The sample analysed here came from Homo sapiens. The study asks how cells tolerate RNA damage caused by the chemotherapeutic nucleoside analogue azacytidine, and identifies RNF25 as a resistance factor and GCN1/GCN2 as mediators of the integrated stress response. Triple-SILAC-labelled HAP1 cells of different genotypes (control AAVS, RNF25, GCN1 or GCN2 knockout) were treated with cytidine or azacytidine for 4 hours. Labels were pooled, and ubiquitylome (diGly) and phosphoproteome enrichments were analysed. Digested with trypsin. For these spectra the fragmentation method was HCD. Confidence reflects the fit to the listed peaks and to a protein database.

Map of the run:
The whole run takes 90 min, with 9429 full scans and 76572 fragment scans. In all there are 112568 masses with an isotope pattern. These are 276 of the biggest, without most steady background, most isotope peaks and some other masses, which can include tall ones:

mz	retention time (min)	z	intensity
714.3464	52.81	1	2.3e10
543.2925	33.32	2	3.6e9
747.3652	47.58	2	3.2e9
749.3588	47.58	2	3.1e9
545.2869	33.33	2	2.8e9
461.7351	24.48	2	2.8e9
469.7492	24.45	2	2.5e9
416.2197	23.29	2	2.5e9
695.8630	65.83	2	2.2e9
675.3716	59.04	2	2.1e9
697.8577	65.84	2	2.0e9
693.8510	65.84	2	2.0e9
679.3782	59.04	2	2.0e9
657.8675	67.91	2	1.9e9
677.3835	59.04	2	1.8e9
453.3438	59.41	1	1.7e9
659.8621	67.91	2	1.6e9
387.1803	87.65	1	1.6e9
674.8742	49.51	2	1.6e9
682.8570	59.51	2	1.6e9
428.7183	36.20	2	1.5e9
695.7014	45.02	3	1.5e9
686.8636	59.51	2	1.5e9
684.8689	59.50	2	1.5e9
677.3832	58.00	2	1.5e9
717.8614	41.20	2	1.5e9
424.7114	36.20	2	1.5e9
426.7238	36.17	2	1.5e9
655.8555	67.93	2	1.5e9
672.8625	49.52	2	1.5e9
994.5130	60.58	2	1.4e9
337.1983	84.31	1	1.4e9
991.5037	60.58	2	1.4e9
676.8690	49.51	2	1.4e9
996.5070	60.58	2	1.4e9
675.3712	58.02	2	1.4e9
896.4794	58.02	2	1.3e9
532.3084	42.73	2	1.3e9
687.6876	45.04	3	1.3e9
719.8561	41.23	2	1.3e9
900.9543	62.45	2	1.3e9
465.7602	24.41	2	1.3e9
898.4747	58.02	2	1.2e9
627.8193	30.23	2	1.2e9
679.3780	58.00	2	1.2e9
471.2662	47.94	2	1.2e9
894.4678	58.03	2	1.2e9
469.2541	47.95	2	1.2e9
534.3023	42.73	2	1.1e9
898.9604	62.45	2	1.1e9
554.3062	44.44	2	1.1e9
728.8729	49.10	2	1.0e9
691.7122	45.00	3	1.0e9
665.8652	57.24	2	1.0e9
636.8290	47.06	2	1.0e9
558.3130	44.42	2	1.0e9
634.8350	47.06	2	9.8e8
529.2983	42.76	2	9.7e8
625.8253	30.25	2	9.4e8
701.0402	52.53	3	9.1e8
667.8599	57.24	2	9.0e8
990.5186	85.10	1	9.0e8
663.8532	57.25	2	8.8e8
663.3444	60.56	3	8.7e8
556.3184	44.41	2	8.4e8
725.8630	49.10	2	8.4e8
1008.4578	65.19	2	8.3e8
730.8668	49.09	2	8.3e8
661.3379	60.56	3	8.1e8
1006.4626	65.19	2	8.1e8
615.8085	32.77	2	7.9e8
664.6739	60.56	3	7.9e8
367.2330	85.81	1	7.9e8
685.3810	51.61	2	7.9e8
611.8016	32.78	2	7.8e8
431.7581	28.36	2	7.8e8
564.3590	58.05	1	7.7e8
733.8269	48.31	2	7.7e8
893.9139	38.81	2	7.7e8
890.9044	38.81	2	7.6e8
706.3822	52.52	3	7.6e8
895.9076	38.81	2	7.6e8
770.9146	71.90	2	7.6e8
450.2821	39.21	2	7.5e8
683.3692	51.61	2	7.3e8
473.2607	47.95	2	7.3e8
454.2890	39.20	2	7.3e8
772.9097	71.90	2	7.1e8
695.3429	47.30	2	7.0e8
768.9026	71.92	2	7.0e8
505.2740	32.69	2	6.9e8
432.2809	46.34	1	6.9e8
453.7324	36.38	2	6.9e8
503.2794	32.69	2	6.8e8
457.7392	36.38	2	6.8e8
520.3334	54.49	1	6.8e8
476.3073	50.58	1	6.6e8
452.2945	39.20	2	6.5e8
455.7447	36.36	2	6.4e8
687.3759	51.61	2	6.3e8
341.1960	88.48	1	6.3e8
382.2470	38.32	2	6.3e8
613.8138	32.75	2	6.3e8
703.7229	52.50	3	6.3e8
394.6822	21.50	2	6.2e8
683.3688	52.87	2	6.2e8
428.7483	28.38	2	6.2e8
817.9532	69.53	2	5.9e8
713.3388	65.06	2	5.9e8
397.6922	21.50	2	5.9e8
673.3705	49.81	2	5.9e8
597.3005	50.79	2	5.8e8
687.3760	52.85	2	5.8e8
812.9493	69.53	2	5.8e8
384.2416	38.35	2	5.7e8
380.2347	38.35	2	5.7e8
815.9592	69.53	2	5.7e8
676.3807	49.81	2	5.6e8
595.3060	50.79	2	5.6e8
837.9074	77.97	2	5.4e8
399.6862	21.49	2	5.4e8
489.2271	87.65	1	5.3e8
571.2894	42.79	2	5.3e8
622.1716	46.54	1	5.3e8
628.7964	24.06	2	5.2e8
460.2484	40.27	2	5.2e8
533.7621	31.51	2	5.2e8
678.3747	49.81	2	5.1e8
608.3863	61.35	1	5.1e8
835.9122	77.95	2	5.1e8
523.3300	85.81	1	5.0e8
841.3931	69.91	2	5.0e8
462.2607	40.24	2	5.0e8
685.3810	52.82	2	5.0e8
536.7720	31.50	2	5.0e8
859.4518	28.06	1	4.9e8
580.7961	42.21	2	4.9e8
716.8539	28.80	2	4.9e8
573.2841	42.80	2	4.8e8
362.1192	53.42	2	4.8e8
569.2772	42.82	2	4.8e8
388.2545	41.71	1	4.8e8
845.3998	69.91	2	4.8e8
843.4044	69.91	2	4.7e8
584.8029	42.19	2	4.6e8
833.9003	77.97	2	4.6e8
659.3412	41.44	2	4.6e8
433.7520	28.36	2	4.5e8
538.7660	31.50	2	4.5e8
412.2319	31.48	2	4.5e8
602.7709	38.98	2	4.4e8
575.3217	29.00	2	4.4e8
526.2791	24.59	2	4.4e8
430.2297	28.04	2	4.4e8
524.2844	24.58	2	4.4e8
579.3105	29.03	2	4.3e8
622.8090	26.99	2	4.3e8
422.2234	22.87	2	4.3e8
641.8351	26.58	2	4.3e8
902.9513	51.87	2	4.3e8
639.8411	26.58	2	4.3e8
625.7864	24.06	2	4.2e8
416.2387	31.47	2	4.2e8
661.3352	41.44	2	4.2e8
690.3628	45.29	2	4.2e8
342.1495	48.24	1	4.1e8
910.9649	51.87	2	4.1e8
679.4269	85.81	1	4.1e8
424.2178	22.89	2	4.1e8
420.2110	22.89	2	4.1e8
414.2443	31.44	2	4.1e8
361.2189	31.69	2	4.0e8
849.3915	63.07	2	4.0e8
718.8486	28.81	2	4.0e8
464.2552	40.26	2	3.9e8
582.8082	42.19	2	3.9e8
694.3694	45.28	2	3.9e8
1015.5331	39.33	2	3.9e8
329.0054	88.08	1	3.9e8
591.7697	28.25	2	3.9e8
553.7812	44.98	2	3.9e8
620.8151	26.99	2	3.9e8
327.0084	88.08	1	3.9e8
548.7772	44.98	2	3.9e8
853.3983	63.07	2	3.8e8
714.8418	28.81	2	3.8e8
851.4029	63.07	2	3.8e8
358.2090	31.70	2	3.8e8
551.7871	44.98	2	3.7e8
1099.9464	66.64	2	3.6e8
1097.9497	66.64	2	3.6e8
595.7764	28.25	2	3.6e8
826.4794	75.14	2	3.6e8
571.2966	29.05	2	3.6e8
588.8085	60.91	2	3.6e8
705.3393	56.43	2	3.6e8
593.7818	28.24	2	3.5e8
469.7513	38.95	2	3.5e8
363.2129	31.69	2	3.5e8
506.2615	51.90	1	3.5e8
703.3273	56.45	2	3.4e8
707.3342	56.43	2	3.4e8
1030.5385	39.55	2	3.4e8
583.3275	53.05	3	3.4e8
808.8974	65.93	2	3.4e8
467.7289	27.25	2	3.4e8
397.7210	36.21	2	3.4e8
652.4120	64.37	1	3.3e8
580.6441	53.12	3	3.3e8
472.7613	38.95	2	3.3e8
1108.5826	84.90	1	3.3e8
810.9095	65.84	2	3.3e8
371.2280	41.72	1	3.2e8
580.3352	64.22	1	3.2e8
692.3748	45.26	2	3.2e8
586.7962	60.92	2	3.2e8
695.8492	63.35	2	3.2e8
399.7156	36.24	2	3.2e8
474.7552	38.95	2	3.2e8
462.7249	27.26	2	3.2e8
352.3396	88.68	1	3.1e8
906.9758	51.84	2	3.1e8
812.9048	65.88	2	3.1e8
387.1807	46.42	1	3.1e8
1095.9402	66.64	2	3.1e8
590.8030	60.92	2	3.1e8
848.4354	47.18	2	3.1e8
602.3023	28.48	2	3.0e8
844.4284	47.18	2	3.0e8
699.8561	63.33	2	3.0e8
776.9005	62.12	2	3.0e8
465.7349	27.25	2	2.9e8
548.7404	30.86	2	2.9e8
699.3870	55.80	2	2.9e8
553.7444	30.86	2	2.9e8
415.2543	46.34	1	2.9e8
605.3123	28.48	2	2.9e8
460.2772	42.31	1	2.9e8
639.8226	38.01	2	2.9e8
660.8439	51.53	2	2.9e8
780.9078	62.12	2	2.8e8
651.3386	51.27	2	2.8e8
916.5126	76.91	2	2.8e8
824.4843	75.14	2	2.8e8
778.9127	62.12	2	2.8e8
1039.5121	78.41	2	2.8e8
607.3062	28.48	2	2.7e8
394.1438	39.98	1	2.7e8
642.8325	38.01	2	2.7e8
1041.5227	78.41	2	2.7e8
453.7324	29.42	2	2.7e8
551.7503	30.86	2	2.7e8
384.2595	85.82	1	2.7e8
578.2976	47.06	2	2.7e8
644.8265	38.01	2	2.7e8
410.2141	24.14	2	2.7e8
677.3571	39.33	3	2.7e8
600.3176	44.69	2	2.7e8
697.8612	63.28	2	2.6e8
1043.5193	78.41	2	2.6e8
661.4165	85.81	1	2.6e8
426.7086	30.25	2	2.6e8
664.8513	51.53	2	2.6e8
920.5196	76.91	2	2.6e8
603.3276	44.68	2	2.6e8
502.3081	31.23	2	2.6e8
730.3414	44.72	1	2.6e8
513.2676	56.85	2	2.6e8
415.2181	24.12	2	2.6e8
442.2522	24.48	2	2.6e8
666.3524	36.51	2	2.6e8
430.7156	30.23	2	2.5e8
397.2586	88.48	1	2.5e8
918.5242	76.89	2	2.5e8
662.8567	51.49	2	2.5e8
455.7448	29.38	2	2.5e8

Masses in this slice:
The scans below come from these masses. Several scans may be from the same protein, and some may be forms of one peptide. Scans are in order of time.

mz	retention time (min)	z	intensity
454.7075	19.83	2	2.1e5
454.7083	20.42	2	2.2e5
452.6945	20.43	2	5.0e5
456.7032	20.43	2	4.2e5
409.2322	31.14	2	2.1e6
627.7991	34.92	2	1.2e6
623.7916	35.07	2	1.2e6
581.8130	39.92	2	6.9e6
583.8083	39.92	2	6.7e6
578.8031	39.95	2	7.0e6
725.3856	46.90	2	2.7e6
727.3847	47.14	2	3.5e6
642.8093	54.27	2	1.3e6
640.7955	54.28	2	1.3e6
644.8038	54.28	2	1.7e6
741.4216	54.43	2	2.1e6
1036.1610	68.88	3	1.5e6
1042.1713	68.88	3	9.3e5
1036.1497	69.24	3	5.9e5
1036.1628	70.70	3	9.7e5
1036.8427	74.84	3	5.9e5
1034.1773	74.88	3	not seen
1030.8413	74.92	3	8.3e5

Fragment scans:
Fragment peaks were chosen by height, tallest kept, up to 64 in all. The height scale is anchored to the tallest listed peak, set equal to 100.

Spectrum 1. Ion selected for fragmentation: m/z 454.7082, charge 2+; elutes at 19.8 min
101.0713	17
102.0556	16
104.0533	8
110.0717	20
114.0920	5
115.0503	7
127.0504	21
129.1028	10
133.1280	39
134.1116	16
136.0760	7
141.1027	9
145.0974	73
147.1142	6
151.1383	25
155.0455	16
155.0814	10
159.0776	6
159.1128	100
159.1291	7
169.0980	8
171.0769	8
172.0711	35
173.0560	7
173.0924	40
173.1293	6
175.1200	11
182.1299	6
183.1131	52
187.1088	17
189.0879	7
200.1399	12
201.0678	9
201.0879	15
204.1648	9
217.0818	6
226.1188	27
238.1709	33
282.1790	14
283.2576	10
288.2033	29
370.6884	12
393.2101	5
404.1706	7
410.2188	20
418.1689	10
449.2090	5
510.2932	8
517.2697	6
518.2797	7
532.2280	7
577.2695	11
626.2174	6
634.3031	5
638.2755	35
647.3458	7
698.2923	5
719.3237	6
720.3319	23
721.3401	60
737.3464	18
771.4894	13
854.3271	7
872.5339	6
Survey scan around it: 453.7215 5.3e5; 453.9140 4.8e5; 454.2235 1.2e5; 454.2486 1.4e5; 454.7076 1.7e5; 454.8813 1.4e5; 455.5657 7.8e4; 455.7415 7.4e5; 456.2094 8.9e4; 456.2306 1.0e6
Proposed sequence: GNVC[+125.0477]GDSK[+4.0251]
Confidence: 0.90
Competing matches: none close
Marked peaks: {"y1-H2O": 133.13, "b2": 172.07, "y5": 638.28, "y2": 238.17, "y1": 151.14, "y4": 410.22, "y6": 737.35, "y1-NH3": 134.11, "b2-NH3": 155.05}

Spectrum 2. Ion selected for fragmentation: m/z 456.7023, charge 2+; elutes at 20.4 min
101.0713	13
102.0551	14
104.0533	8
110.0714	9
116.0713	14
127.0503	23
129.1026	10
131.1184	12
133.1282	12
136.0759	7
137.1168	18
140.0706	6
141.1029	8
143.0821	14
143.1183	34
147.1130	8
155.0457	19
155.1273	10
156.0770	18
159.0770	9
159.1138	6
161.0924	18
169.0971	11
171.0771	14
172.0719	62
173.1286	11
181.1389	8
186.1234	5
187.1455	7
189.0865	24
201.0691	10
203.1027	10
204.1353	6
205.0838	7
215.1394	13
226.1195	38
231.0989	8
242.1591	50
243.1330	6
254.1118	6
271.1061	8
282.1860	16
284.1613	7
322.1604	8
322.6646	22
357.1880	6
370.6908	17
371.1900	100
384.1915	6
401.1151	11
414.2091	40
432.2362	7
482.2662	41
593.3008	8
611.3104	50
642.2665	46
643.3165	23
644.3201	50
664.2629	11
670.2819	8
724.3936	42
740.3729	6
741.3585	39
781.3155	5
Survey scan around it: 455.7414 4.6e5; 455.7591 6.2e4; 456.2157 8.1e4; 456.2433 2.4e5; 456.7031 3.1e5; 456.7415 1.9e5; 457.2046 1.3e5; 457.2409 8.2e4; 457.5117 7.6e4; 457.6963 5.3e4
Relative to scan 1, the neutral mass is about 3.99 Da heavier. The peaks in common include scan 1's b2. Moved by the same mass: that scan's y1 to 155.13, y2 to 242.16, y4 to 414.21, y5 to 642.27.
Proposed sequence: GNVC[+125.0477]GDSK[+8.0142]
Confidence: 0.90
Competing matches: none close
Marked peaks: {"b2": 172.07, "y2": 242.16, "y5": 642.27, "y4": 414.21, "b2-NH3": 155.05, "y1-H2O": 137.12, "internal C[+125.0477]GD": 401.12, "y1": 155.13, "y3": 357.19, "b3-NH3": 254.11}

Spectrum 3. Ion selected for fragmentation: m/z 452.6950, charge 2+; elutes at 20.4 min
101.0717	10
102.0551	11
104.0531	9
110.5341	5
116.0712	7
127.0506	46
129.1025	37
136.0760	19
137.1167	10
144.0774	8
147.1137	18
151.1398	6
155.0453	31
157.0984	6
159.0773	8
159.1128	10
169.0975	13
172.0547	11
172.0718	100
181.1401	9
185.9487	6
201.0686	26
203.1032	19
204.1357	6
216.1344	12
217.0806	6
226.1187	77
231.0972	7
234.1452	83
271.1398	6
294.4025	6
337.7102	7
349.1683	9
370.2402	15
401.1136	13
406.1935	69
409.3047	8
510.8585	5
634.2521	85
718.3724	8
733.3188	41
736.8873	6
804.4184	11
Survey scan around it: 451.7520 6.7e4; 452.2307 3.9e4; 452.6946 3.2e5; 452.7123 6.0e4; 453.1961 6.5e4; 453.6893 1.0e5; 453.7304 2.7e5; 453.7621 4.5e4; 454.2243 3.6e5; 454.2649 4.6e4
Relative to scan 1, the neutral mass is about 4.03 Da lighter. The peaks in common include that scan's b2. Shifted by that mass: scan 1's y1 to 147.11, y2 to 234.15, y4 to 406.19, y5 to 634.25, y6 to 733.32.
Proposed sequence: GNVC[+125.0477]GDSK
Confidence: 0.90
Competing matches: none close
Marked peaks: {"b2": 172.07, "y5": 634.25, "y2": 234.15, "y4": 406.19, "y6": 733.32, "y1-H2O": 129.10, "b2-NH3": 155.05, "y1": 147.11, "internal C[+125.0477]GD": 401.11, "y2-H2O": 216.13, "y3": 349.17, "a2": 144.08, "b3": 271.14}

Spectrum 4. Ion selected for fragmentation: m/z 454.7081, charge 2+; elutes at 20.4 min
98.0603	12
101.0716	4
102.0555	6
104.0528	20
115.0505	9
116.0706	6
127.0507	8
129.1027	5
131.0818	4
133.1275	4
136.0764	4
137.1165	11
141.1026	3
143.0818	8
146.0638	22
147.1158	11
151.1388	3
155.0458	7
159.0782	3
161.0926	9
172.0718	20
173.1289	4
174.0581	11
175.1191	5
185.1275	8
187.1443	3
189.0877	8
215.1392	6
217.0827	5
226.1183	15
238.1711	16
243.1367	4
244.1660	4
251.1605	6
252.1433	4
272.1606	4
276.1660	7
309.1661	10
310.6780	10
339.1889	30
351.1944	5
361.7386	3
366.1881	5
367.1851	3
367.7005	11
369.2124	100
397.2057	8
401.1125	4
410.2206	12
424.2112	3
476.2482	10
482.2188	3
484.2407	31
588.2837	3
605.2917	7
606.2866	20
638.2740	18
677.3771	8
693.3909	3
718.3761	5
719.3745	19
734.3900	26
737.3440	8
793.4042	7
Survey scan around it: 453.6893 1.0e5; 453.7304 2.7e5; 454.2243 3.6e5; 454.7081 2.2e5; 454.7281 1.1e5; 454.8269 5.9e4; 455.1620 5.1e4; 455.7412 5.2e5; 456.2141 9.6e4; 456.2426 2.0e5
Same precursor as scan 1. Shared peaks include that scan's b2, y1, y2, y4, y5 and y6.
Proposed sequence: GNVC[+125.0477]GDSK[+4.0251]
Confidence: 0.85
Competing matches: none close
Marked peaks: {"b2": 172.07, "y5": 638.27, "y2": 238.17, "y4": 410.22, "y6": 737.34, "b2-NH3": 155.05, "y1-H2O": 133.13, "y1": 151.14}

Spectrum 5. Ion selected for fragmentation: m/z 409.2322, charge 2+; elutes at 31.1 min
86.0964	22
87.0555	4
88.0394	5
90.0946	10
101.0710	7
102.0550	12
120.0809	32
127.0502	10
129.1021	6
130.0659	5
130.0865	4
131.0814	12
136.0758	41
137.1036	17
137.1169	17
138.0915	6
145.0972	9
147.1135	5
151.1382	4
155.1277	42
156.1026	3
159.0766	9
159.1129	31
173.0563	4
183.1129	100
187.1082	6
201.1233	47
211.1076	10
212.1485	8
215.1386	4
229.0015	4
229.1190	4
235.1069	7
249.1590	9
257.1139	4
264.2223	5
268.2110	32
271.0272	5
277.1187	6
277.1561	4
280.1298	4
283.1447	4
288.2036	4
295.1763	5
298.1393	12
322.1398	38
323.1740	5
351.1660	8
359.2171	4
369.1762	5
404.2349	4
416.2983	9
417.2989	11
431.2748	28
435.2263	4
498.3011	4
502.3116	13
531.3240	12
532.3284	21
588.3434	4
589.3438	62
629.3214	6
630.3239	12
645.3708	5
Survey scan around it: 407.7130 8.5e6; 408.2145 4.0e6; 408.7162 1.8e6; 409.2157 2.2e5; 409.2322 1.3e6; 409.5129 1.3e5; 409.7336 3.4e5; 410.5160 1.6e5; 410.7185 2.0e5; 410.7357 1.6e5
Proposed sequence: EVSAYIK[Label:13C(6)15N(2)]
Confidence: 0.99
Competing matches: none close
Marked peaks: {"y5": 589.34, "a2": 201.12, "y1": 155.13, "imm(Y)": 136.08, "internal SAY": 322.14, "y2": 268.21, "y3": 431.27, "imm(L/I)": 86.10, "y1-H2O": 137.12, "y4": 502.31, "a1": 102.06, "b3-H2O": 298.14, "b2-H2O": 211.11, "b4-H2O": 369.18, "y5^2": 295.18, "internal SAYI": 435.23, "b2": 229.12}

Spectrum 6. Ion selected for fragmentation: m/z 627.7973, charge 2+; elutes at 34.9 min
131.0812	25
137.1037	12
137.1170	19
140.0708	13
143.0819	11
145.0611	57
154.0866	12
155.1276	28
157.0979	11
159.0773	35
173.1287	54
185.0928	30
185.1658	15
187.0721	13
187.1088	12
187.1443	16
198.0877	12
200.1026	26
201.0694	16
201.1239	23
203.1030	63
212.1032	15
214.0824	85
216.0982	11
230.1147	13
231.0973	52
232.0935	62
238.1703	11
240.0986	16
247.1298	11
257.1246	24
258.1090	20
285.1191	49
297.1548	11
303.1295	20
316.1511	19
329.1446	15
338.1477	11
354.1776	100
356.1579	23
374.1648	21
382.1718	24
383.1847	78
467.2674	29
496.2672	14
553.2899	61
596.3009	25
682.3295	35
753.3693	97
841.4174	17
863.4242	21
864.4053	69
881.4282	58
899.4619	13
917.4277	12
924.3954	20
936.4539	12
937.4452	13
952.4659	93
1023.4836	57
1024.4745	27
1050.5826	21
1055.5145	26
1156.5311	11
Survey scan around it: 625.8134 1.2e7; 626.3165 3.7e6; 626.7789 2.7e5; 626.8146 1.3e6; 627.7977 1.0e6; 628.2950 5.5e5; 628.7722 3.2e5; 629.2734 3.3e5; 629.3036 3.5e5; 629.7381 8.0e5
Proposed sequence: SGSAAQAEGLC[+125.0477]K[+8.0142]
Confidence: 0.90
Competing matches: none close
Marked peaks: {"y6": 753.37, "y8": 952.47, "b3-H2O": 214.08, "y2": 383.18, "y7-NH3": 864.41, "b3": 232.09, "y4": 553.29, "y7": 881.43, "b2": 145.06, "b4-H2O": 285.12, "y5": 682.33, "internal SA": 159.08, "y1": 155.13, "internal AQ": 200.10, "internal SA-CO": 131.08, "b5-H2O": 356.16, "b5": 374.16, "y7-H2O": 863.42, "internal AEG": 258.11, "b4": 303.13, "y1-H2O": 137.12, "internal AEG-H2O": 240.10, "internal QAE": 329.14, "internal SAA-H2O": 212.10, "y3": 496.27, "internal EG": 187.07, "internal SAA": 230.11, "internal GSA-H2O": 198.09, "internal GSA": 216.10, "internal AA": 143.08}

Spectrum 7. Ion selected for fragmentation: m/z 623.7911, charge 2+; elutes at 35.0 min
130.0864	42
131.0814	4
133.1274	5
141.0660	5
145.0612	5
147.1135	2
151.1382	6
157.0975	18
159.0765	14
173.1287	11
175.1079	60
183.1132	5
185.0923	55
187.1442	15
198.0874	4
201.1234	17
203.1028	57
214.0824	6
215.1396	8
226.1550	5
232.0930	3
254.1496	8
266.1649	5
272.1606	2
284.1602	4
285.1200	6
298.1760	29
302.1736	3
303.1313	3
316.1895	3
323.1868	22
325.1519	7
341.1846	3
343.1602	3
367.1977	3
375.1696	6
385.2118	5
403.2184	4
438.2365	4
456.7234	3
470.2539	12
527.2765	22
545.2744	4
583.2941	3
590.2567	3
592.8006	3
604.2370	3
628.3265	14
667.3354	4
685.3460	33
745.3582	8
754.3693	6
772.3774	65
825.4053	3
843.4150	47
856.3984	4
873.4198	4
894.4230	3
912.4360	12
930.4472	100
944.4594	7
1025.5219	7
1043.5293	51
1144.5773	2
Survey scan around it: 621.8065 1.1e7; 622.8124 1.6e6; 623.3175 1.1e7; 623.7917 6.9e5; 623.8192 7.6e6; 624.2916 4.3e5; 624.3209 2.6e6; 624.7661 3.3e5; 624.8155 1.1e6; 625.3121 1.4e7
Against scan 6, the neutral mass is about 8.01 Da lighter. Shared peaks include scan 6's b2, b3 and b4. Shifted by that mass: scan 6's y1 to 147.11, y2 to 375.17, y4 to 545.27, y6 to 745.36, y7 to 873.42.
Proposed sequence: SGSAAQAEGLC[+125.0477]K
Confidence: 0.90
Competing matches: none close
Marked peaks: {"y1-NH3": 130.09, "y6": 745.36, "y8": 944.46, "y2": 375.17, "b4-H2O": 285.12, "b3-H2O": 214.08, "b2": 145.06, "y4": 545.27, "y7-NH3": 856.40, "y7": 873.42, "b3": 232.09, "b4": 303.13, "y1": 147.11}

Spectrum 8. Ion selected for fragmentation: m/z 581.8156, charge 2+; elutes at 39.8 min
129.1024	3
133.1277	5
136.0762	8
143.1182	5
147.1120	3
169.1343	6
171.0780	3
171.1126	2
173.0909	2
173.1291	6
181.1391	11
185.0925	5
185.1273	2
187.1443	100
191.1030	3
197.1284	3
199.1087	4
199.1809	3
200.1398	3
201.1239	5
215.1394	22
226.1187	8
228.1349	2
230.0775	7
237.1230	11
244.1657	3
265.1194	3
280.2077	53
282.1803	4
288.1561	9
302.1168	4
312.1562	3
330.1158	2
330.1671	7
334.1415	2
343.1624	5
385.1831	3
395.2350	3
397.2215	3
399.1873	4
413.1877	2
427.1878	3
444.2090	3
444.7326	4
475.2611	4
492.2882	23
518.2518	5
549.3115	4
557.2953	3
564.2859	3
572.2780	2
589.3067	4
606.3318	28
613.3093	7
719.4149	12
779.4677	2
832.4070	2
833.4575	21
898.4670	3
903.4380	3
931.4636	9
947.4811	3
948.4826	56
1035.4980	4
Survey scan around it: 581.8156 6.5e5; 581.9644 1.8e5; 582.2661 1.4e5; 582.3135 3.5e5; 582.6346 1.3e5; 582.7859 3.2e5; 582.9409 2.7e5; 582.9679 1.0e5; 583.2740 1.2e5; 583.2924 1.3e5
Proposed sequence: TLDNLNPDVR[Label:13C(6)]
Confidence: 0.99
Competing matches: none close
Marked peaks: {"a2": 187.14, "y8": 948.48, "y2": 280.21, "y5": 606.33, "y4": 492.29, "b2": 215.14, "y7": 833.46, "y6": 719.41, "y1": 181.14, "y8-NH3": 931.46, "b3": 330.17, "internal DN": 230.08, "internal LDN": 343.16, "y5-NH3": 589.31, "y4-NH3": 475.26, "internal NL-CO": 200.14, "b5": 557.30, "y3": 395.24, "b4": 444.21, "b2-H2O": 197.13, "b3-H2O": 312.16, "internal NL": 228.13}

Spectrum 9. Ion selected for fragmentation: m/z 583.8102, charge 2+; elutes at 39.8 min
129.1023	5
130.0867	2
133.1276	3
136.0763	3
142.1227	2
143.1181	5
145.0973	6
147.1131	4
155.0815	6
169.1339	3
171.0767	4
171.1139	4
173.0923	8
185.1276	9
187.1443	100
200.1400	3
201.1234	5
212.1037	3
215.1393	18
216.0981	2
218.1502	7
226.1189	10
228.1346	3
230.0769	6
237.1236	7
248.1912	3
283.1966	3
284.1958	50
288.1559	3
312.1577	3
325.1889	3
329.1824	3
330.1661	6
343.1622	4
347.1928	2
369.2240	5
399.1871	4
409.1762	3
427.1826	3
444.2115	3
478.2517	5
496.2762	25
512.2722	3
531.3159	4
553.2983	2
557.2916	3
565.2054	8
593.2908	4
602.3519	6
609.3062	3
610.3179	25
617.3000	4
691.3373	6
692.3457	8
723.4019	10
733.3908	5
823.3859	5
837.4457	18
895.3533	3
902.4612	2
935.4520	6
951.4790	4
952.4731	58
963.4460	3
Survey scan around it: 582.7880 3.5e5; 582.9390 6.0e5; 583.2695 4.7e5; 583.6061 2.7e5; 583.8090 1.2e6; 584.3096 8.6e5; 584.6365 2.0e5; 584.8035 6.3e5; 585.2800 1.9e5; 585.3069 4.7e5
Relative to scan 8, the neutral mass is about 3.99 Da heavier. The peaks in common include scan 8's b2, b3, b4 and b5. Moved by the same mass: that scan's y1 to 185.13, y2 to 284.20, y4 to 496.28, y5 to 610.32, y6 to 723.40.
Proposed sequence: TLDNLNPDVR[Label:13C(6)15N(4)]
Confidence: 0.99
Competing matches: none close
Marked peaks: {"a2": 187.14, "y8": 952.47, "y2": 284.20, "y4": 496.28, "y5": 610.32, "y7": 837.45, "b2": 215.14, "y6": 723.40, "y1": 185.13, "b3": 330.17, "y8-NH3": 935.45, "internal DN": 230.08, "y5-NH3": 593.29, "internal LDN": 343.16, "internal NP": 212.10, "internal LNP": 325.19, "b4": 444.21, "b3-H2O": 312.16, "b5": 557.29, "b4-NH3": 427.18, "internal NL": 228.13, "internal NL-CO": 200.14}

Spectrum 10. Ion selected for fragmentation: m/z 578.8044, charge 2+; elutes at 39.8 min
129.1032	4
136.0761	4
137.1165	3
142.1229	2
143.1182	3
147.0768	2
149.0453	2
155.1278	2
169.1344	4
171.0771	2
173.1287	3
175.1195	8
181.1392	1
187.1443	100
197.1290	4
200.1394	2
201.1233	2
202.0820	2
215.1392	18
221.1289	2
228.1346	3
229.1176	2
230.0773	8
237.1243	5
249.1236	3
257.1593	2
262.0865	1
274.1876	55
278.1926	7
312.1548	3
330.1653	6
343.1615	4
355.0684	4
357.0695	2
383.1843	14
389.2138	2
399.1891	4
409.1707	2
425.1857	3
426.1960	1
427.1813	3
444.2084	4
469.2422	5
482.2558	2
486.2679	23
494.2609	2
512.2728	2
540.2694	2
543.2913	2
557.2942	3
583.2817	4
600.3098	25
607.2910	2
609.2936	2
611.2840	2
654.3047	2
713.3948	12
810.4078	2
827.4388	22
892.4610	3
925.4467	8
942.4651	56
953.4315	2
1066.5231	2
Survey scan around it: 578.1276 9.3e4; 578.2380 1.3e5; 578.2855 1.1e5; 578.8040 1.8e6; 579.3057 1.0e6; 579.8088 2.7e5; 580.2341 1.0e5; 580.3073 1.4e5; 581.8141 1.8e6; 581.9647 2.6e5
Compared with scan 8, this peptide measures about 6.02 Da lighter. Shared peaks include scan 8's b2, b3, b4 and b5. Moved by the same mass: that scan's y1 to 175.12, y2 to 274.19, y3 to 389.21, y4 to 486.27, y5 to 600.31.
Proposed sequence: TLDNLNPDVR
Confidence: 0.99
Competing matches: none close
Marked peaks: {"a2": 187.14, "y8": 942.47, "y2": 274.19, "y5": 600.31, "y4": 486.27, "y7": 827.44, "b2": 215.14, "y6": 713.39, "y8-NH3": 925.45, "y1": 175.12, "internal DN": 230.08, "b3": 330.17, "y4-NH3": 469.24, "internal LDN": 343.16, "b2-H2O": 197.13, "y5-NH3": 583.28, "b4": 444.21, "b4-NH3": 427.18, "internal NL": 228.13, "b3-H2O": 312.15, "b5": 557.29, "internal LD-CO": 201.12, "internal NL-CO": 200.14, "b5-NH3": 540.27, "y7-NH3": 810.41, "y3": 389.21, "internal LD": 229.12, "y2-NH3": 257.16, "b6-NH3": 654.30, "internal DN-CO": 202.08, "b4-H2O": 426.20}

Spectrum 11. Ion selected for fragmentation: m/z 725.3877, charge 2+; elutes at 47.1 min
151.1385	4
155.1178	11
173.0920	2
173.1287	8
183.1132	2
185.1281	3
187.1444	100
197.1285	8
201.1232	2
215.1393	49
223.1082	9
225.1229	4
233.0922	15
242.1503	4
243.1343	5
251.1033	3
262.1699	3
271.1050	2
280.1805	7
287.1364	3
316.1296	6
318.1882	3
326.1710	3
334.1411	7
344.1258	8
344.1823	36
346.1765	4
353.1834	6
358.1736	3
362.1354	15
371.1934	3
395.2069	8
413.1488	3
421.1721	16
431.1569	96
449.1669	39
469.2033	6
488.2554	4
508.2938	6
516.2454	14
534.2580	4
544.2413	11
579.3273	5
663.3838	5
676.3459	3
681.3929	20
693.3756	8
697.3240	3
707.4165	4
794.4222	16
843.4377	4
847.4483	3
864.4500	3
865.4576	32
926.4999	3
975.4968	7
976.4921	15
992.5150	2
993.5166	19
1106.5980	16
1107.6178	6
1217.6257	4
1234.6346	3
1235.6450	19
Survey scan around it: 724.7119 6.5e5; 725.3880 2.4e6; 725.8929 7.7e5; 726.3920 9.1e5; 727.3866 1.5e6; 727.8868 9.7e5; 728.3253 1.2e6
Proposed sequence: TIEIQATNALDEK[Label:2H(4)]
Confidence: 0.99
Competing matches: none close
Marked peaks: {"a2": 187.14, "b2": 215.14, "b3": 344.18, "y8": 865.46, "y9": 993.52, "y11": 1235.65, "y10": 1106.60, "y7": 794.42, "y9-NH3": 976.49, "y6": 693.38, "b2-H2O": 197.13, "y3": 395.21, "y2": 280.18, "y9-H2O": 975.50, "internal EIQ-H2O": 353.18, "y4": 508.29, "internal IE": 243.13, "y5": 579.33, "y11-H2O": 1217.63, "internal IE-H2O": 225.12, "internal IQ": 242.15, "y9-H2O^2": 488.26, "y1": 151.14, "y2-H2O": 262.17, "internal ATNA": 358.17, "internal AL": 185.13, "y6-NH3": 676.35, "internal ATN": 287.14, "internal EIQ": 371.19, "b3-H2O": 326.17, "y8-H2O": 847.45, "internal AT": 173.09}

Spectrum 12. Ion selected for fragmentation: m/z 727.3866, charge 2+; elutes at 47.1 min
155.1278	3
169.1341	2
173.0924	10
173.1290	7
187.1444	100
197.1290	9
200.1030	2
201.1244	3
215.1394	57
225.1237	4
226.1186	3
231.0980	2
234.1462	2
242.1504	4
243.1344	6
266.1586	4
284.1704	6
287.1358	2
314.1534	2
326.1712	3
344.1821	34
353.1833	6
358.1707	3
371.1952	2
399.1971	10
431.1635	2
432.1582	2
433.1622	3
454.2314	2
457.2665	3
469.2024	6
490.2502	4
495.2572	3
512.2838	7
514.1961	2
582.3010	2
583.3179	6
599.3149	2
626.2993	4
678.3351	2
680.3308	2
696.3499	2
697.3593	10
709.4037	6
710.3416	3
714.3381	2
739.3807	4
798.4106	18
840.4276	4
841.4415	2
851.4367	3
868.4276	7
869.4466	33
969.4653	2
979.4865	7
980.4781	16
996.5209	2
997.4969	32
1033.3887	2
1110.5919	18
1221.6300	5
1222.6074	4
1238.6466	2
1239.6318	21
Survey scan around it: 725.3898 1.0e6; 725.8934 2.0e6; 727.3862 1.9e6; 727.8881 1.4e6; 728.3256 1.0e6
Compared with scan 11, the neutral mass is about 4.00 Da heavier. Recurring here: scan 11's b2 and b3. Moved by the same mass: scan 11's y2 to 284.17, y3 to 399.20, y4 to 512.28, y5 to 583.32, y6 to 697.36.
Proposed sequence: TIEIQATNALDEK[Label:13C(6)15N(2)]
Confidence: 0.99
Competing matches: none close
Marked peaks: {"a2": 187.14, "b2": 215.14, "b3": 344.18, "y8": 869.45, "y9": 997.50, "y11": 1239.63, "y7": 798.41, "y10": 1110.59, "y9-NH3": 980.48, "y6": 697.36, "y3": 399.20, "internal AT": 173.09, "b2-H2O": 197.13, "y4": 512.28, "y9-H2O": 979.49, "y2": 284.17, "internal IE": 243.13, "y5": 583.32, "internal EIQ-H2O": 353.18, "y11-H2O": 1221.63, "y9-H2O^2": 490.25, "y2-H2O": 266.16, "internal IE-H2O": 225.12, "internal IQ": 242.15, "y11-NH3": 1222.61, "internal ATNA": 358.17, "y1": 155.13, "b4": 457.27, "y8-H2O": 851.44, "y4-NH3": 495.26, "b3-H2O": 326.17, "y6-NH3": 680.33, "internal ATN": 287.14, "internal EIQ": 371.20, "internal QA": 200.10}

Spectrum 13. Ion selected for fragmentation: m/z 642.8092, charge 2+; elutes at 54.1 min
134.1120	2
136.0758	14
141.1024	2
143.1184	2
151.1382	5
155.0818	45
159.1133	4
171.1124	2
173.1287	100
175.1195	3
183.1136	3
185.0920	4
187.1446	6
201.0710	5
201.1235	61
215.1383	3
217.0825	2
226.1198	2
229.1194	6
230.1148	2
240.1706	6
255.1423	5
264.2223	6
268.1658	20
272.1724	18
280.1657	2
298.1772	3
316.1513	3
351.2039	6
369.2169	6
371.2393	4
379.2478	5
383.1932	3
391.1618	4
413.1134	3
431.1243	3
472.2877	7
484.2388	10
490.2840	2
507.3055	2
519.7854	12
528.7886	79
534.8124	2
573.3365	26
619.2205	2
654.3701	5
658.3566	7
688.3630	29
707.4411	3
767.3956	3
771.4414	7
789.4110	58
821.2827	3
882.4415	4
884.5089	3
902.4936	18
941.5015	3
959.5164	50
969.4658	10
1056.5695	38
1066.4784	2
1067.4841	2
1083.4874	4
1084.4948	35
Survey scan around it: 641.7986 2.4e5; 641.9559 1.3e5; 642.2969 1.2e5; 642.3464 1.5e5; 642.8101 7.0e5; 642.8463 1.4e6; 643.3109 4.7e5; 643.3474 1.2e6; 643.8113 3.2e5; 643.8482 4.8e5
Proposed sequence: TVDSC[+125.0477]FQDLK[+4.0251]
Confidence: 0.90
Competing matches: none close
Marked peaks: {"a2": 173.13, "b2": 201.12, "y8": 1084.49, "y7": 969.47, "y2": 264.22, "y1": 151.14, "y3": 379.25, "y5": 654.37, "internal FQD": 391.16, "y6": 882.44, "internal DSC[+125.0477]": 431.12, "b3": 316.15, "internal DSC[+125.0477]-H2O": 413.11, "b2-H2O": 183.11, "y4-NH3": 490.28, "y1-NH3": 134.11, "y8-H2O iso1": 1067.48, "y4": 507.31, "y8-H2O": 1066.48, "internal C[+125.0477]FQD": 619.22}

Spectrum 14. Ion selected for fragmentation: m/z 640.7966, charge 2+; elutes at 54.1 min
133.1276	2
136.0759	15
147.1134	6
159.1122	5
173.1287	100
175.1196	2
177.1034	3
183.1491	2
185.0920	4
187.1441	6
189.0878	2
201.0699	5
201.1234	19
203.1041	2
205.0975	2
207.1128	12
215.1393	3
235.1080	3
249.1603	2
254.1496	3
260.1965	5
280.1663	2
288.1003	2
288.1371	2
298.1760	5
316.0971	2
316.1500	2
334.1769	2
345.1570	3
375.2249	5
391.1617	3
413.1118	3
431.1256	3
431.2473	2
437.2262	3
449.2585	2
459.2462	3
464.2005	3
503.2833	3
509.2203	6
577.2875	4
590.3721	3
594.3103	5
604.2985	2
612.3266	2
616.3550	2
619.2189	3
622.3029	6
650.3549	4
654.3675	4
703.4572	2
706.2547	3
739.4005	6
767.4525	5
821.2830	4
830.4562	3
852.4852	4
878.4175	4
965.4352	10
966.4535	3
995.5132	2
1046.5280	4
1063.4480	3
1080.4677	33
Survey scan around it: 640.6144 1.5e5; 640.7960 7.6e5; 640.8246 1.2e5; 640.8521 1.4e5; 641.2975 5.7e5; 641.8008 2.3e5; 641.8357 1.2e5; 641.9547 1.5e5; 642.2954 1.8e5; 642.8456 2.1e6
Compared with scan 13, this peptide measures about 4.03 Da lighter. Recurring here: scan 13's b2 and b3. Shifted by that mass: that scan's y1 to 147.11, y2 to 260.20, y3 to 375.22, y4 to 503.28, y5 to 650.35.
Proposed sequence: TVDSC[+125.0477]FQDLK
Confidence: 0.90
Competing matches: none close
Marked peaks: {"a2": 173.13, "y8": 1080.47, "b2": 201.12, "y7": 965.44, "y1": 147.11, "y2": 260.20, "y3": 375.22, "y5": 650.35, "y6": 878.42, "internal FQD": 391.16, "internal C[+125.0477]FQD": 619.22, "internal DSC[+125.0477]": 431.13, "y4": 503.28, "internal DSC[+125.0477]-H2O": 413.11, "y8-NH3": 1063.45, "b3": 316.15, "internal SC[+125.0477]": 316.10, "internal SC[+125.0477]-CO": 288.10}

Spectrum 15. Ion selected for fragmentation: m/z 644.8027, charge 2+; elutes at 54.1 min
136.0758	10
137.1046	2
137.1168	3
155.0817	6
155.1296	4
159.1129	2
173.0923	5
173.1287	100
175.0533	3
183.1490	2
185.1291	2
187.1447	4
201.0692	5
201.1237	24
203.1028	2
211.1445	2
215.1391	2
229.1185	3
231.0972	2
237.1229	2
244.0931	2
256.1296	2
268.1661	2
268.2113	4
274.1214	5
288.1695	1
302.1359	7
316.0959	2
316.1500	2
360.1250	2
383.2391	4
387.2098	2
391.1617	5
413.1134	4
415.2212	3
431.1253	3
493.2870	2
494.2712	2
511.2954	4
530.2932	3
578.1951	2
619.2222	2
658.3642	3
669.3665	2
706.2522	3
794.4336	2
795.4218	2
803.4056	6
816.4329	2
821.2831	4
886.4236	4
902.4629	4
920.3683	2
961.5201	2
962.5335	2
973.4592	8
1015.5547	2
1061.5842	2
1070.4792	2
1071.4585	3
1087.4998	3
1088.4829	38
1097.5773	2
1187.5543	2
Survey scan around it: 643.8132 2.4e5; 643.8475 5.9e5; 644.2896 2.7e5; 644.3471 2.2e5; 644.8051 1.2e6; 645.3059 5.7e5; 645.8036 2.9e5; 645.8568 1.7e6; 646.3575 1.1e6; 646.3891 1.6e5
Against scan 14, this peptide measures about 8.01 Da heavier. Recurring here: that scan's b2 and b3. Shifted by that mass: that scan's y1 to 155.13, y2 to 268.21, y3 to 383.24, y4 to 511.30, y5 to 658.36.
Proposed sequence: TVDSC[+125.0477]FQDLK[+8.0142]
Confidence: 0.90
Competing matches: none close
Marked peaks: {"a2": 173.13, "y8": 1088.48, "b2": 201.12, "y7": 973.46, "internal VDS": 302.14, "internal FQD": 391.16, "y2": 268.21, "y3": 383.24, "y4": 511.30, "internal DSC[+125.0477]-H2O": 413.11, "y1": 155.13, "y6": 886.42, "y5": 658.36, "internal DSC[+125.0477]": 431.13, "internal DL": 229.12, "y8-NH3": 1071.46, "y1-H2O": 137.12, "internal C[+125.0477]FQD": 619.22, "y9": 1187.55, "internal QD": 244.09, "y8-H2O": 1070.48, "internal SC[+125.0477]": 316.10, "y4-NH3": 494.27, "internal DSC[+125.0477]F": 578.20, "y4-H2O": 493.29, "b3": 316.15}

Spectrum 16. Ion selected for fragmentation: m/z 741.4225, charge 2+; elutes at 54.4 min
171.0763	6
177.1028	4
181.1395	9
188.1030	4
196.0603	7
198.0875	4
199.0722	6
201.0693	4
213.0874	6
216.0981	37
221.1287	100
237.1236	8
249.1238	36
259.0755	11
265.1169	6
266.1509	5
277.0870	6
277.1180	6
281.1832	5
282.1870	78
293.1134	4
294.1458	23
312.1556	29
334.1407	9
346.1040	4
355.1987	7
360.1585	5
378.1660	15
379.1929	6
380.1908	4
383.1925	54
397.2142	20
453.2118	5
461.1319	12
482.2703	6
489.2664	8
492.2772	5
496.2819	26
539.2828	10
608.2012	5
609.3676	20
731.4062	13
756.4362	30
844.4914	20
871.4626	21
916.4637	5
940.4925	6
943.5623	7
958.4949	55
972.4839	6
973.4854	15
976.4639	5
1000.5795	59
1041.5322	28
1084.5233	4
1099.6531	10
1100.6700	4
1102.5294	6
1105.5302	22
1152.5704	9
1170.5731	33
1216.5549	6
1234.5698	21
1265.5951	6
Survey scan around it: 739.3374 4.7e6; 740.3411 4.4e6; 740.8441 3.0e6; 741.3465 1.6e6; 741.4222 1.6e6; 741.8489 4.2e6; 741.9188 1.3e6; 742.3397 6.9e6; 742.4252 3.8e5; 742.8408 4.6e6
Proposed sequence: [Gln->pyro-Glu]-QTVAVGVIK[GG]NVEK
Confidence: 0.85
Competing matches: [Gln->pyro-Glu]-QTVAVGVIKNVEK[GG] (0.10)
The fragments leave the site open.
Marked peaks for the first candidate: {"y8": 1000.58, "b4": 383.19, "b3": 312.16, "b3-H2O": 294.15, "y6": 844.49, "y5": 731.41, "b6": 539.28, "y9": 1099.65, "y4": 489.27, "b2-NH3": 196.06, "y7": 943.56, "a4": 355.20, "b2": 213.09, "y8-NH3^2": 492.28}

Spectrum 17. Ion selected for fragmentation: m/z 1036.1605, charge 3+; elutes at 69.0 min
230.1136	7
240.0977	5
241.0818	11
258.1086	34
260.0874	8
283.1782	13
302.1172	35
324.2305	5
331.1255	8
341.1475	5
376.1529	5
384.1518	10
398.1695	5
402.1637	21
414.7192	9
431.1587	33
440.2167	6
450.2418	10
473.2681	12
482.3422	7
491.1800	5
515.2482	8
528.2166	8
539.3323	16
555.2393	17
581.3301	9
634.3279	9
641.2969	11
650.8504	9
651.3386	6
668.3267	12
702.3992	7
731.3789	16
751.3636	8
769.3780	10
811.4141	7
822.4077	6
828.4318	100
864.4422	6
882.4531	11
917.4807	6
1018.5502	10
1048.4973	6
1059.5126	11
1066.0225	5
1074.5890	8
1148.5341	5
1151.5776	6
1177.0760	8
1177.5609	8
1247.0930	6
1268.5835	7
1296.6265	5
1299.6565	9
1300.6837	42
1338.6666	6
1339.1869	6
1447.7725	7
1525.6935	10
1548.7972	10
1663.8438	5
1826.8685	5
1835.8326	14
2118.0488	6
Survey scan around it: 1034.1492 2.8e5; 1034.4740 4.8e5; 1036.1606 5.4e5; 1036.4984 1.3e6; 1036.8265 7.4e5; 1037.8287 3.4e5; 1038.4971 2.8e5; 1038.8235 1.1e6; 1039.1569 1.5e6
Proposed sequence: SGDAAIVEM[+15.9949]VPGKPMC[+125.0477]VESFSQYPPLGR
Confidence: 0.90
Competing matches: none close
Marked peaks: {"b5": 402.16, "y5": 539.33, "y15": 1835.83, "y18^2": 1059.51, "y8-H2O^2": 450.24, "b5-H2O": 384.15, "b6": 515.25, "b3": 260.09, "b4": 331.13, "y6": 702.40, "y10": 1151.58, "y18": 2118.05, "y21^2": 1247.09, "y8": 917.48, "y22^2": 1296.63, "b17": 1826.87}

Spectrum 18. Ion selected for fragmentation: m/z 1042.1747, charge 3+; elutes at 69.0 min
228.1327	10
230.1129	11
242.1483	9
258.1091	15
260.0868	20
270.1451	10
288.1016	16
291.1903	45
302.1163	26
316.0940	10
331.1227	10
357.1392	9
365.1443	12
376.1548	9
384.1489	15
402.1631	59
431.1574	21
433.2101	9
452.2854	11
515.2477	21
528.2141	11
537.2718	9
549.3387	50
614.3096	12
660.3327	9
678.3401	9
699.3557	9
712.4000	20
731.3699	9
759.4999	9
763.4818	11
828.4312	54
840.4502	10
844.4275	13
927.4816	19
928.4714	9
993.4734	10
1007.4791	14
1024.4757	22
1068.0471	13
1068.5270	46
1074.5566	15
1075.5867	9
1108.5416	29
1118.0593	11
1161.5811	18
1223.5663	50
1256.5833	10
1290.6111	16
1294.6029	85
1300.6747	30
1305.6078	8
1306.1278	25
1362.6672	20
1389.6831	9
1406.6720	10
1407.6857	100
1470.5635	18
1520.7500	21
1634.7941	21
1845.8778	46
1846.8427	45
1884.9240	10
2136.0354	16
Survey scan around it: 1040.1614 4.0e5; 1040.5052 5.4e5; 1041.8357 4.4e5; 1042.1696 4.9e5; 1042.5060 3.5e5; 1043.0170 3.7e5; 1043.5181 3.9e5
Against scan 17, this peptide measures about 18.04 Da heavier. Shared peaks include that scan's b3, b4, b5 and b6. Moved by the same mass, divided by the ion's charge: scan 17's y18^2 to 1068.53.
Proposed sequence: SGDAAIVEM[+15.9949]VPGK[+8.0142]PMC[+125.0477]VESFSQYPPLGR[+10.0083]
Confidence: 0.90
Competing matches: none close
Marked peaks: {"b5": 402.16, "y5": 549.34, "y15": 1845.88, "y18^2": 1068.53, "internal PGK[+8.0142]": 291.19, "b6": 515.25, "b3": 260.09, "y6": 712.40, "y8": 927.48, "y10": 1161.58, "y18": 2136.04, "y11": 1290.61, "b5-H2O": 384.15, "internal DAA": 258.11, "y9": 1074.56, "b7": 614.31, "y19^2": 1118.06, "y4": 452.29, "y7": 840.45, "b4": 331.12, "y12": 1389.68, "y2": 242.15, "internal VEM[+15.9949]": 376.15, "y22^2": 1305.61}

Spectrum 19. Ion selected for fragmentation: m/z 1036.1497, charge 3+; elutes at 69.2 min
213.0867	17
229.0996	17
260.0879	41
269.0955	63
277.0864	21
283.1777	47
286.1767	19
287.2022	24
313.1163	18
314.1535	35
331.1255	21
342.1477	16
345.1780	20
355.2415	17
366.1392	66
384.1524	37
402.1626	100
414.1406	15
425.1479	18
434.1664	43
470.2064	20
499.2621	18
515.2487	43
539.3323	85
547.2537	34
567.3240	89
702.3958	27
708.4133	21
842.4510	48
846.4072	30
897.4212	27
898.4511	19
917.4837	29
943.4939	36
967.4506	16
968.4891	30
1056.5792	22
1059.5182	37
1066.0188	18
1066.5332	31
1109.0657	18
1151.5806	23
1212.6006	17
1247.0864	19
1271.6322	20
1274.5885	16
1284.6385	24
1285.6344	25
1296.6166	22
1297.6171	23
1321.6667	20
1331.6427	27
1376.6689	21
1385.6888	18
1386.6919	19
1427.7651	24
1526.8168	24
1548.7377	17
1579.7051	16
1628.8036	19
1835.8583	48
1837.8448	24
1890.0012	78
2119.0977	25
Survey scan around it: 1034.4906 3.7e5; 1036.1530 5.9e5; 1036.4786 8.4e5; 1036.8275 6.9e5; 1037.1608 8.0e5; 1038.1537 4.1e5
Same precursor as scan 17 and at about the same time. The peaks in common include scan 17's y5, y6, y8, y10, y15, y18^2, y21^2 and y22^2.
Proposed sequence: SGDAAIVEM[+15.9949]VPGKPMC[+125.0477]VESFSQYPPLGR
Confidence: 0.90
Competing matches: none close
Marked peaks: {"b5": 402.16, "y5": 539.33, "y15": 1835.86, "internal PGK": 283.18, "b6": 515.25, "b3": 260.09, "b5-H2O": 384.15, "y18^2": 1059.52, "y8": 917.48, "y6": 702.40, "y10": 1151.58, "y22^2": 1296.62, "b4": 331.13, "b13": 1271.63, "y21^2": 1247.09, "b4-H2O": 313.12}

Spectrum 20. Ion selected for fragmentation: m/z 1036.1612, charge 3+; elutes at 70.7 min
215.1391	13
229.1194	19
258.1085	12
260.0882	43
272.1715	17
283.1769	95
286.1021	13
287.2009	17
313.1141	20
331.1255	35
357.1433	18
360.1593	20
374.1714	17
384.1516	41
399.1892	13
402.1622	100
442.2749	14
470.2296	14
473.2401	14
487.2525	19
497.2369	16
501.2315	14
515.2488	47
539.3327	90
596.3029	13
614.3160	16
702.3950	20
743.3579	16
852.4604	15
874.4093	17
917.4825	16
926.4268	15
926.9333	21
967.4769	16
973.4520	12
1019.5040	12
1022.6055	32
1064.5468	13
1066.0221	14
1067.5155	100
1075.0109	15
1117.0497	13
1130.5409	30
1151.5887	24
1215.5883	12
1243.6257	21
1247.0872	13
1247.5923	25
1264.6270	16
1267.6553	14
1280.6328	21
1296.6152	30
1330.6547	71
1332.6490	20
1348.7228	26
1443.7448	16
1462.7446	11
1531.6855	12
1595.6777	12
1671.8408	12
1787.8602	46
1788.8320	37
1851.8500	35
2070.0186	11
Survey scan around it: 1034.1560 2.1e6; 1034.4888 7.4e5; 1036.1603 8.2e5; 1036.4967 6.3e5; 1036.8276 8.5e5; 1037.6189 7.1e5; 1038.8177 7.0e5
Same precursor as scan 17, but 2 min later. A modification may sit on another residue here, which would move the fragments between the two sites. Shared peaks include scan 17's b5, b6, y5, y6, y8, y10, y21^2 and y22^2.
Proposed sequence: SGDAAIVEMVPGKPM[+15.9949]C[+125.0477]VESFSQYPPLGR
Confidence: 0.90
Competing matches: none close
Marked peaks: {"y18^2": 1067.52, "b5": 402.16, "internal PGK": 283.18, "y5": 539.33, "b6": 515.25, "b3": 260.09, "b5-H2O": 384.15, "y15": 1851.85, "b4": 331.13, "y22^2": 1296.62, "y21^2 iso1": 1247.59, "y10": 1151.59, "y15^2 iso1": 926.93, "y11": 1280.63, "internal VEM": 360.16, "b4-H2O": 313.11, "y6": 702.40, "internal VE": 229.12, "a6": 487.25, "b9": 874.41, "b6-H2O": 497.24, "b8": 743.36, "y8": 917.48, "b7": 614.32, "y22-CH4SO^2": 1264.63, "y15^2": 926.43, "y4": 442.27, "y19^2": 1117.05, "y21^2": 1247.09, "b7-H2O": 596.30, "y9": 1064.55, "b10": 973.45, "internal DAA": 258.11, "y18-CH4SO": 2070.02}

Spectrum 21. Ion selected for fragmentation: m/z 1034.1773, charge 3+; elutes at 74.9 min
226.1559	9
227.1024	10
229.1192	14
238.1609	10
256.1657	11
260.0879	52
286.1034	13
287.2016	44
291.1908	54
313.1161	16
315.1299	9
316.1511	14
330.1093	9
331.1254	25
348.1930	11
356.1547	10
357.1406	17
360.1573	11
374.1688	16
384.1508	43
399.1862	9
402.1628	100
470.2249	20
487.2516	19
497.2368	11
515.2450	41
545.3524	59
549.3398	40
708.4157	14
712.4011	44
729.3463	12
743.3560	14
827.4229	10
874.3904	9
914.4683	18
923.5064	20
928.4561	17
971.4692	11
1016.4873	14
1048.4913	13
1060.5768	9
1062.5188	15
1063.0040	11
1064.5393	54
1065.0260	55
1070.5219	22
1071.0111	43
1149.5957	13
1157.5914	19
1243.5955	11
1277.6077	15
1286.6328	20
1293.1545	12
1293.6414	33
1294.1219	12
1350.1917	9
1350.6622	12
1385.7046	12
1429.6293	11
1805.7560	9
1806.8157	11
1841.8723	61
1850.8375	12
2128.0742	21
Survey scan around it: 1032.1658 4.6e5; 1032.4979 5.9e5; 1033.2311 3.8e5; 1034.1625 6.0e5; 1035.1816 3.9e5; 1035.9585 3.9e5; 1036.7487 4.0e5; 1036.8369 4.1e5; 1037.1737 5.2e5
Compared with scan 19, the neutral mass is about 5.92 Da lighter. Recurring here: that scan's b3, b4, b5 and b6. Moved by the same mass, divided by the ion's charge: scan 19's y22^2 to 1293.64.
Proposed sequence: SGDAAIVEMVPGK[+4.0251]PMC[+125.0477]VESFSQYPPLGR[+6.0201]
Confidence: 0.90
Competing matches: none close
Marked peaks: {"b5": 402.16, "y15": 1841.87, "y5": 545.35, "y18^2": 1064.54, "b3": 260.09, "internal PGK[+4.0251]": 287.20, "b5-H2O": 384.15, "b6": 515.25, "y22^2": 1293.64, "b4": 331.13, "b11": 1070.52, "y18": 2128.07, "y11": 1286.63, "y8": 923.51, "y10": 1157.59, "a6": 487.25, "b4-H2O": 313.12, "a5": 374.17, "y6": 708.42, "internal VES": 316.15, "internal VE": 229.12, "b8": 743.36, "y12": 1385.70, "internal VEM": 360.16, "internal AAI": 256.17, "b6-H2O": 497.24, "y2": 238.16, "internal GDAA": 315.13, "y23^2": 1350.19, "b9": 874.39}

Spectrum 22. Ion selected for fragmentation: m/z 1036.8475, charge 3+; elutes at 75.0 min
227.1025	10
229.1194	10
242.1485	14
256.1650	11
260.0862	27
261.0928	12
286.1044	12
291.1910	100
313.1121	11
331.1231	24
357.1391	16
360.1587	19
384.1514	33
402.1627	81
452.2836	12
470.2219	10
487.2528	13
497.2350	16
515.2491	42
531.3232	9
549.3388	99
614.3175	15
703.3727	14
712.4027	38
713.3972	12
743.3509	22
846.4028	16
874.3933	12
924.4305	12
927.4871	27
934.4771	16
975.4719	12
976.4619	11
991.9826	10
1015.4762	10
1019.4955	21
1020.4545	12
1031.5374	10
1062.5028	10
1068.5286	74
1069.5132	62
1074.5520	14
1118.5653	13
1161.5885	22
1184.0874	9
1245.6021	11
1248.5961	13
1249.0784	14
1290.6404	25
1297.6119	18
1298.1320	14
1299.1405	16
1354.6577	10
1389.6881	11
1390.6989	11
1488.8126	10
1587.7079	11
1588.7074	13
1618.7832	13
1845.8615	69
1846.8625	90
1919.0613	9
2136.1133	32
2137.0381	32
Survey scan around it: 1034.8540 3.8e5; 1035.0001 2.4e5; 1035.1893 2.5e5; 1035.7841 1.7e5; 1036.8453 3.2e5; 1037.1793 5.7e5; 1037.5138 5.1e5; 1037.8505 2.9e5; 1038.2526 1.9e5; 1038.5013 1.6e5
Compared with scan 18, the neutral mass is about 15.98 Da lighter. Recurring here: scan 18's y5, y6, y8, y9, y10, y12, y15 and y18^2. Shifted by that mass, divided by the ion's charge: scan 18's y22^2 to 1297.61.
Proposed sequence: SGDAAIVEMVPGK[+8.0142]PMC[+125.0477]VESFSQYPPLGR[+10.0083]
Confidence: 0.90
Competing matches: none close
Marked peaks: {"internal PGK[+8.0142]": 291.19, "y5": 549.34, "y15 iso1": 1846.86, "b5": 402.16, "y18^2": 1068.53, "y15": 1845.86, "b6": 515.25, "y6": 712.40, "b5-H2O": 384.15, "b3": 260.09, "y8": 927.49, "y11": 1290.64, "b4": 331.12, "y10": 1161.59, "b8": 743.35, "internal VEM": 360.16, "y22^2": 1297.61, "b6-H2O": 497.24, "a9": 846.40, "b7": 614.32, "y9": 1074.55, "y2": 242.15, "a6": 487.25, "b9": 874.39, "y4": 452.28, "y12 iso1": 1390.70, "y12": 1389.69, "internal AAI": 256.17, "b4-H2O": 313.11, "internal VE": 229.12}

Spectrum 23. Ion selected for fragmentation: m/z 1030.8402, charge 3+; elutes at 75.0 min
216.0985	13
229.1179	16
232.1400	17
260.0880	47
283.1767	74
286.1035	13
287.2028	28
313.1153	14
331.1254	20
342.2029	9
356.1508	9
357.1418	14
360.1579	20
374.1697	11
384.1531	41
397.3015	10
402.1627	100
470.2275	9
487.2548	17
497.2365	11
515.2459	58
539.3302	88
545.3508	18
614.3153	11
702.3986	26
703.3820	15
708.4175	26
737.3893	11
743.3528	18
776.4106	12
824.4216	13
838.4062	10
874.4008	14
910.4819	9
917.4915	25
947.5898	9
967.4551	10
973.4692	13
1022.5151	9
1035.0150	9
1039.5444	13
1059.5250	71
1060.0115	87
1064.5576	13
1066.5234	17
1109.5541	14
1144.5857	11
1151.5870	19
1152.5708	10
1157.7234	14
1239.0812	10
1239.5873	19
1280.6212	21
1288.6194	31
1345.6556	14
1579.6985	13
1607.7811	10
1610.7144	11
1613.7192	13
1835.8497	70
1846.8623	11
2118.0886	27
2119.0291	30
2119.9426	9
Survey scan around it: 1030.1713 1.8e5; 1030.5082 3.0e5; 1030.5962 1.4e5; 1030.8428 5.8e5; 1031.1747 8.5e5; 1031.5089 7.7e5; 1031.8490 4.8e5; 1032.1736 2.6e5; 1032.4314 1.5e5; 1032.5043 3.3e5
Compared with scan 19, the neutral mass is about 15.93 Da lighter. Recurring here: scan 19's b5, b6, y5, y6, y8, y10, y15 and y18^2.
Proposed sequence: SGDAAIVEMVPGKPMC[+125.0477]VESFSQYPPLGR
Confidence: 0.90
Competing matches: none close
Marked peaks: {"b5": 402.16, "y5": 539.33, "internal PGK": 283.18, "y18^2": 1059.53, "y15": 1835.85, "b6": 515.25, "b3": 260.09, "b5-H2O": 384.15, "y22^2": 1288.62, "y6": 702.40, "y8": 917.49, "y11": 1280.62, "b4": 331.13, "internal VEM": 360.16, "y10": 1151.59, "y21^2 iso1": 1239.59, "b8": 743.35, "a6": 487.25, "y2": 232.14, "internal VE": 229.12, "b9": 874.40, "b4-H2O": 313.12, "b10": 973.47, "internal SQ": 216.10, "y9": 1064.56, "b7": 614.32, "b6-H2O": 497.24, "a5": 374.17, "y21^2": 1239.08, "internal IVE": 342.20}

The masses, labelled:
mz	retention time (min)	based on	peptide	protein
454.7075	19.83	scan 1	GNVC[+125.0477]GDSK[+4.0251]	EEF1A2
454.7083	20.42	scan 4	GNVC[+125.0477]GDSK[+4.0251]	EEF1A2
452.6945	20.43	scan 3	GNVC[+125.0477]GDSK	EEF1A2
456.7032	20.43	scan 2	GNVC[+125.0477]GDSK[+8.0142]	EEF1A2
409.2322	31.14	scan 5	EVSAYIK[Label:13C(6)15N(2)]	EEF1A2
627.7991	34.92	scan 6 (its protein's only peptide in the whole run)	SGSAAQAEGLC[+125.0477]K[+8.0142]	ALG3 (rests on one peptide)
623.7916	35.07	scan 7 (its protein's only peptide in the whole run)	SGSAAQAEGLC[+125.0477]K	ALG3 (rests on one peptide)
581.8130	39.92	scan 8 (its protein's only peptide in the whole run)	TLDNLNPDVR[Label:13C(6)]	TAF2 (rests on one peptide)
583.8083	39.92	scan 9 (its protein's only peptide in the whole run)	TLDNLNPDVR[Label:13C(6)15N(4)]	TAF2 (rests on one peptide)
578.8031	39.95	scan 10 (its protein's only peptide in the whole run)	TLDNLNPDVR	TAF2 (rests on one peptide)
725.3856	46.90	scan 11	TIEIQATNALDEK[Label:2H(4)]	LZTFL1
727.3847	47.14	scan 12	TIEIQATNALDEK[Label:13C(6)15N(2)]	LZTFL1
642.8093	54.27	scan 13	TVDSC[+125.0477]FQDLK[+4.0251]	LZTFL1
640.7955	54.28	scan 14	TVDSC[+125.0477]FQDLK	LZTFL1
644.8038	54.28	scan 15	TVDSC[+125.0477]FQDLK[+8.0142]	LZTFL1
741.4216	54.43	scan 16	[Gln->pyro-Glu]-QTVAVGVIK[GG]NVEK (site uncertain)	EEF1A2
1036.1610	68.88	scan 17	SGDAAIVEM[+15.9949]VPGKPMC[+125.0477]VESFSQYPPLGR	EEF1A2
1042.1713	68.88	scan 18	SGDAAIVEM[+15.9949]VPGK[+8.0142]PMC[+125.0477]VESFSQYPPLGR[+10.0083]	EEF1A2
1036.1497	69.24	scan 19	SGDAAIVEM[+15.9949]VPGKPMC[+125.0477]VESFSQYPPLGR	EEF1A2
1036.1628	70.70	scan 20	SGDAAIVEMVPGKPM[+15.9949]C[+125.0477]VESFSQYPPLGR	EEF1A2
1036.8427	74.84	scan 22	SGDAAIVEMVPGK[+8.0142]PMC[+125.0477]VESFSQYPPLGR[+10.0083]	EEF1A2
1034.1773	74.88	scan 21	SGDAAIVEMVPGK[+4.0251]PMC[+125.0477]VESFSQYPPLGR[+6.0201]	EEF1A2
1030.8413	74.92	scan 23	SGDAAIVEMVPGKPMC[+125.0477]VESFSQYPPLGR	EEF1A2

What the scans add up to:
- Scans 1, 2, 3, 4, 5, 16, 17, 18, 19, 20, 21, 22 and 23: 4 peptides of Elongation factor 1-alpha 2 (EEF1A2, Q05639). These scans cover residues 173-179, 323-330, 396-423 and 431-443 of its 463 residues.
- Scans 11, 12, 13, 14 and 15: 2 peptides of Leucine zipper transcription factor-like protein 1 (LZTFL1, Q9NQ48). These scans cover residues 31-40 and 170-182 of its 299 residues.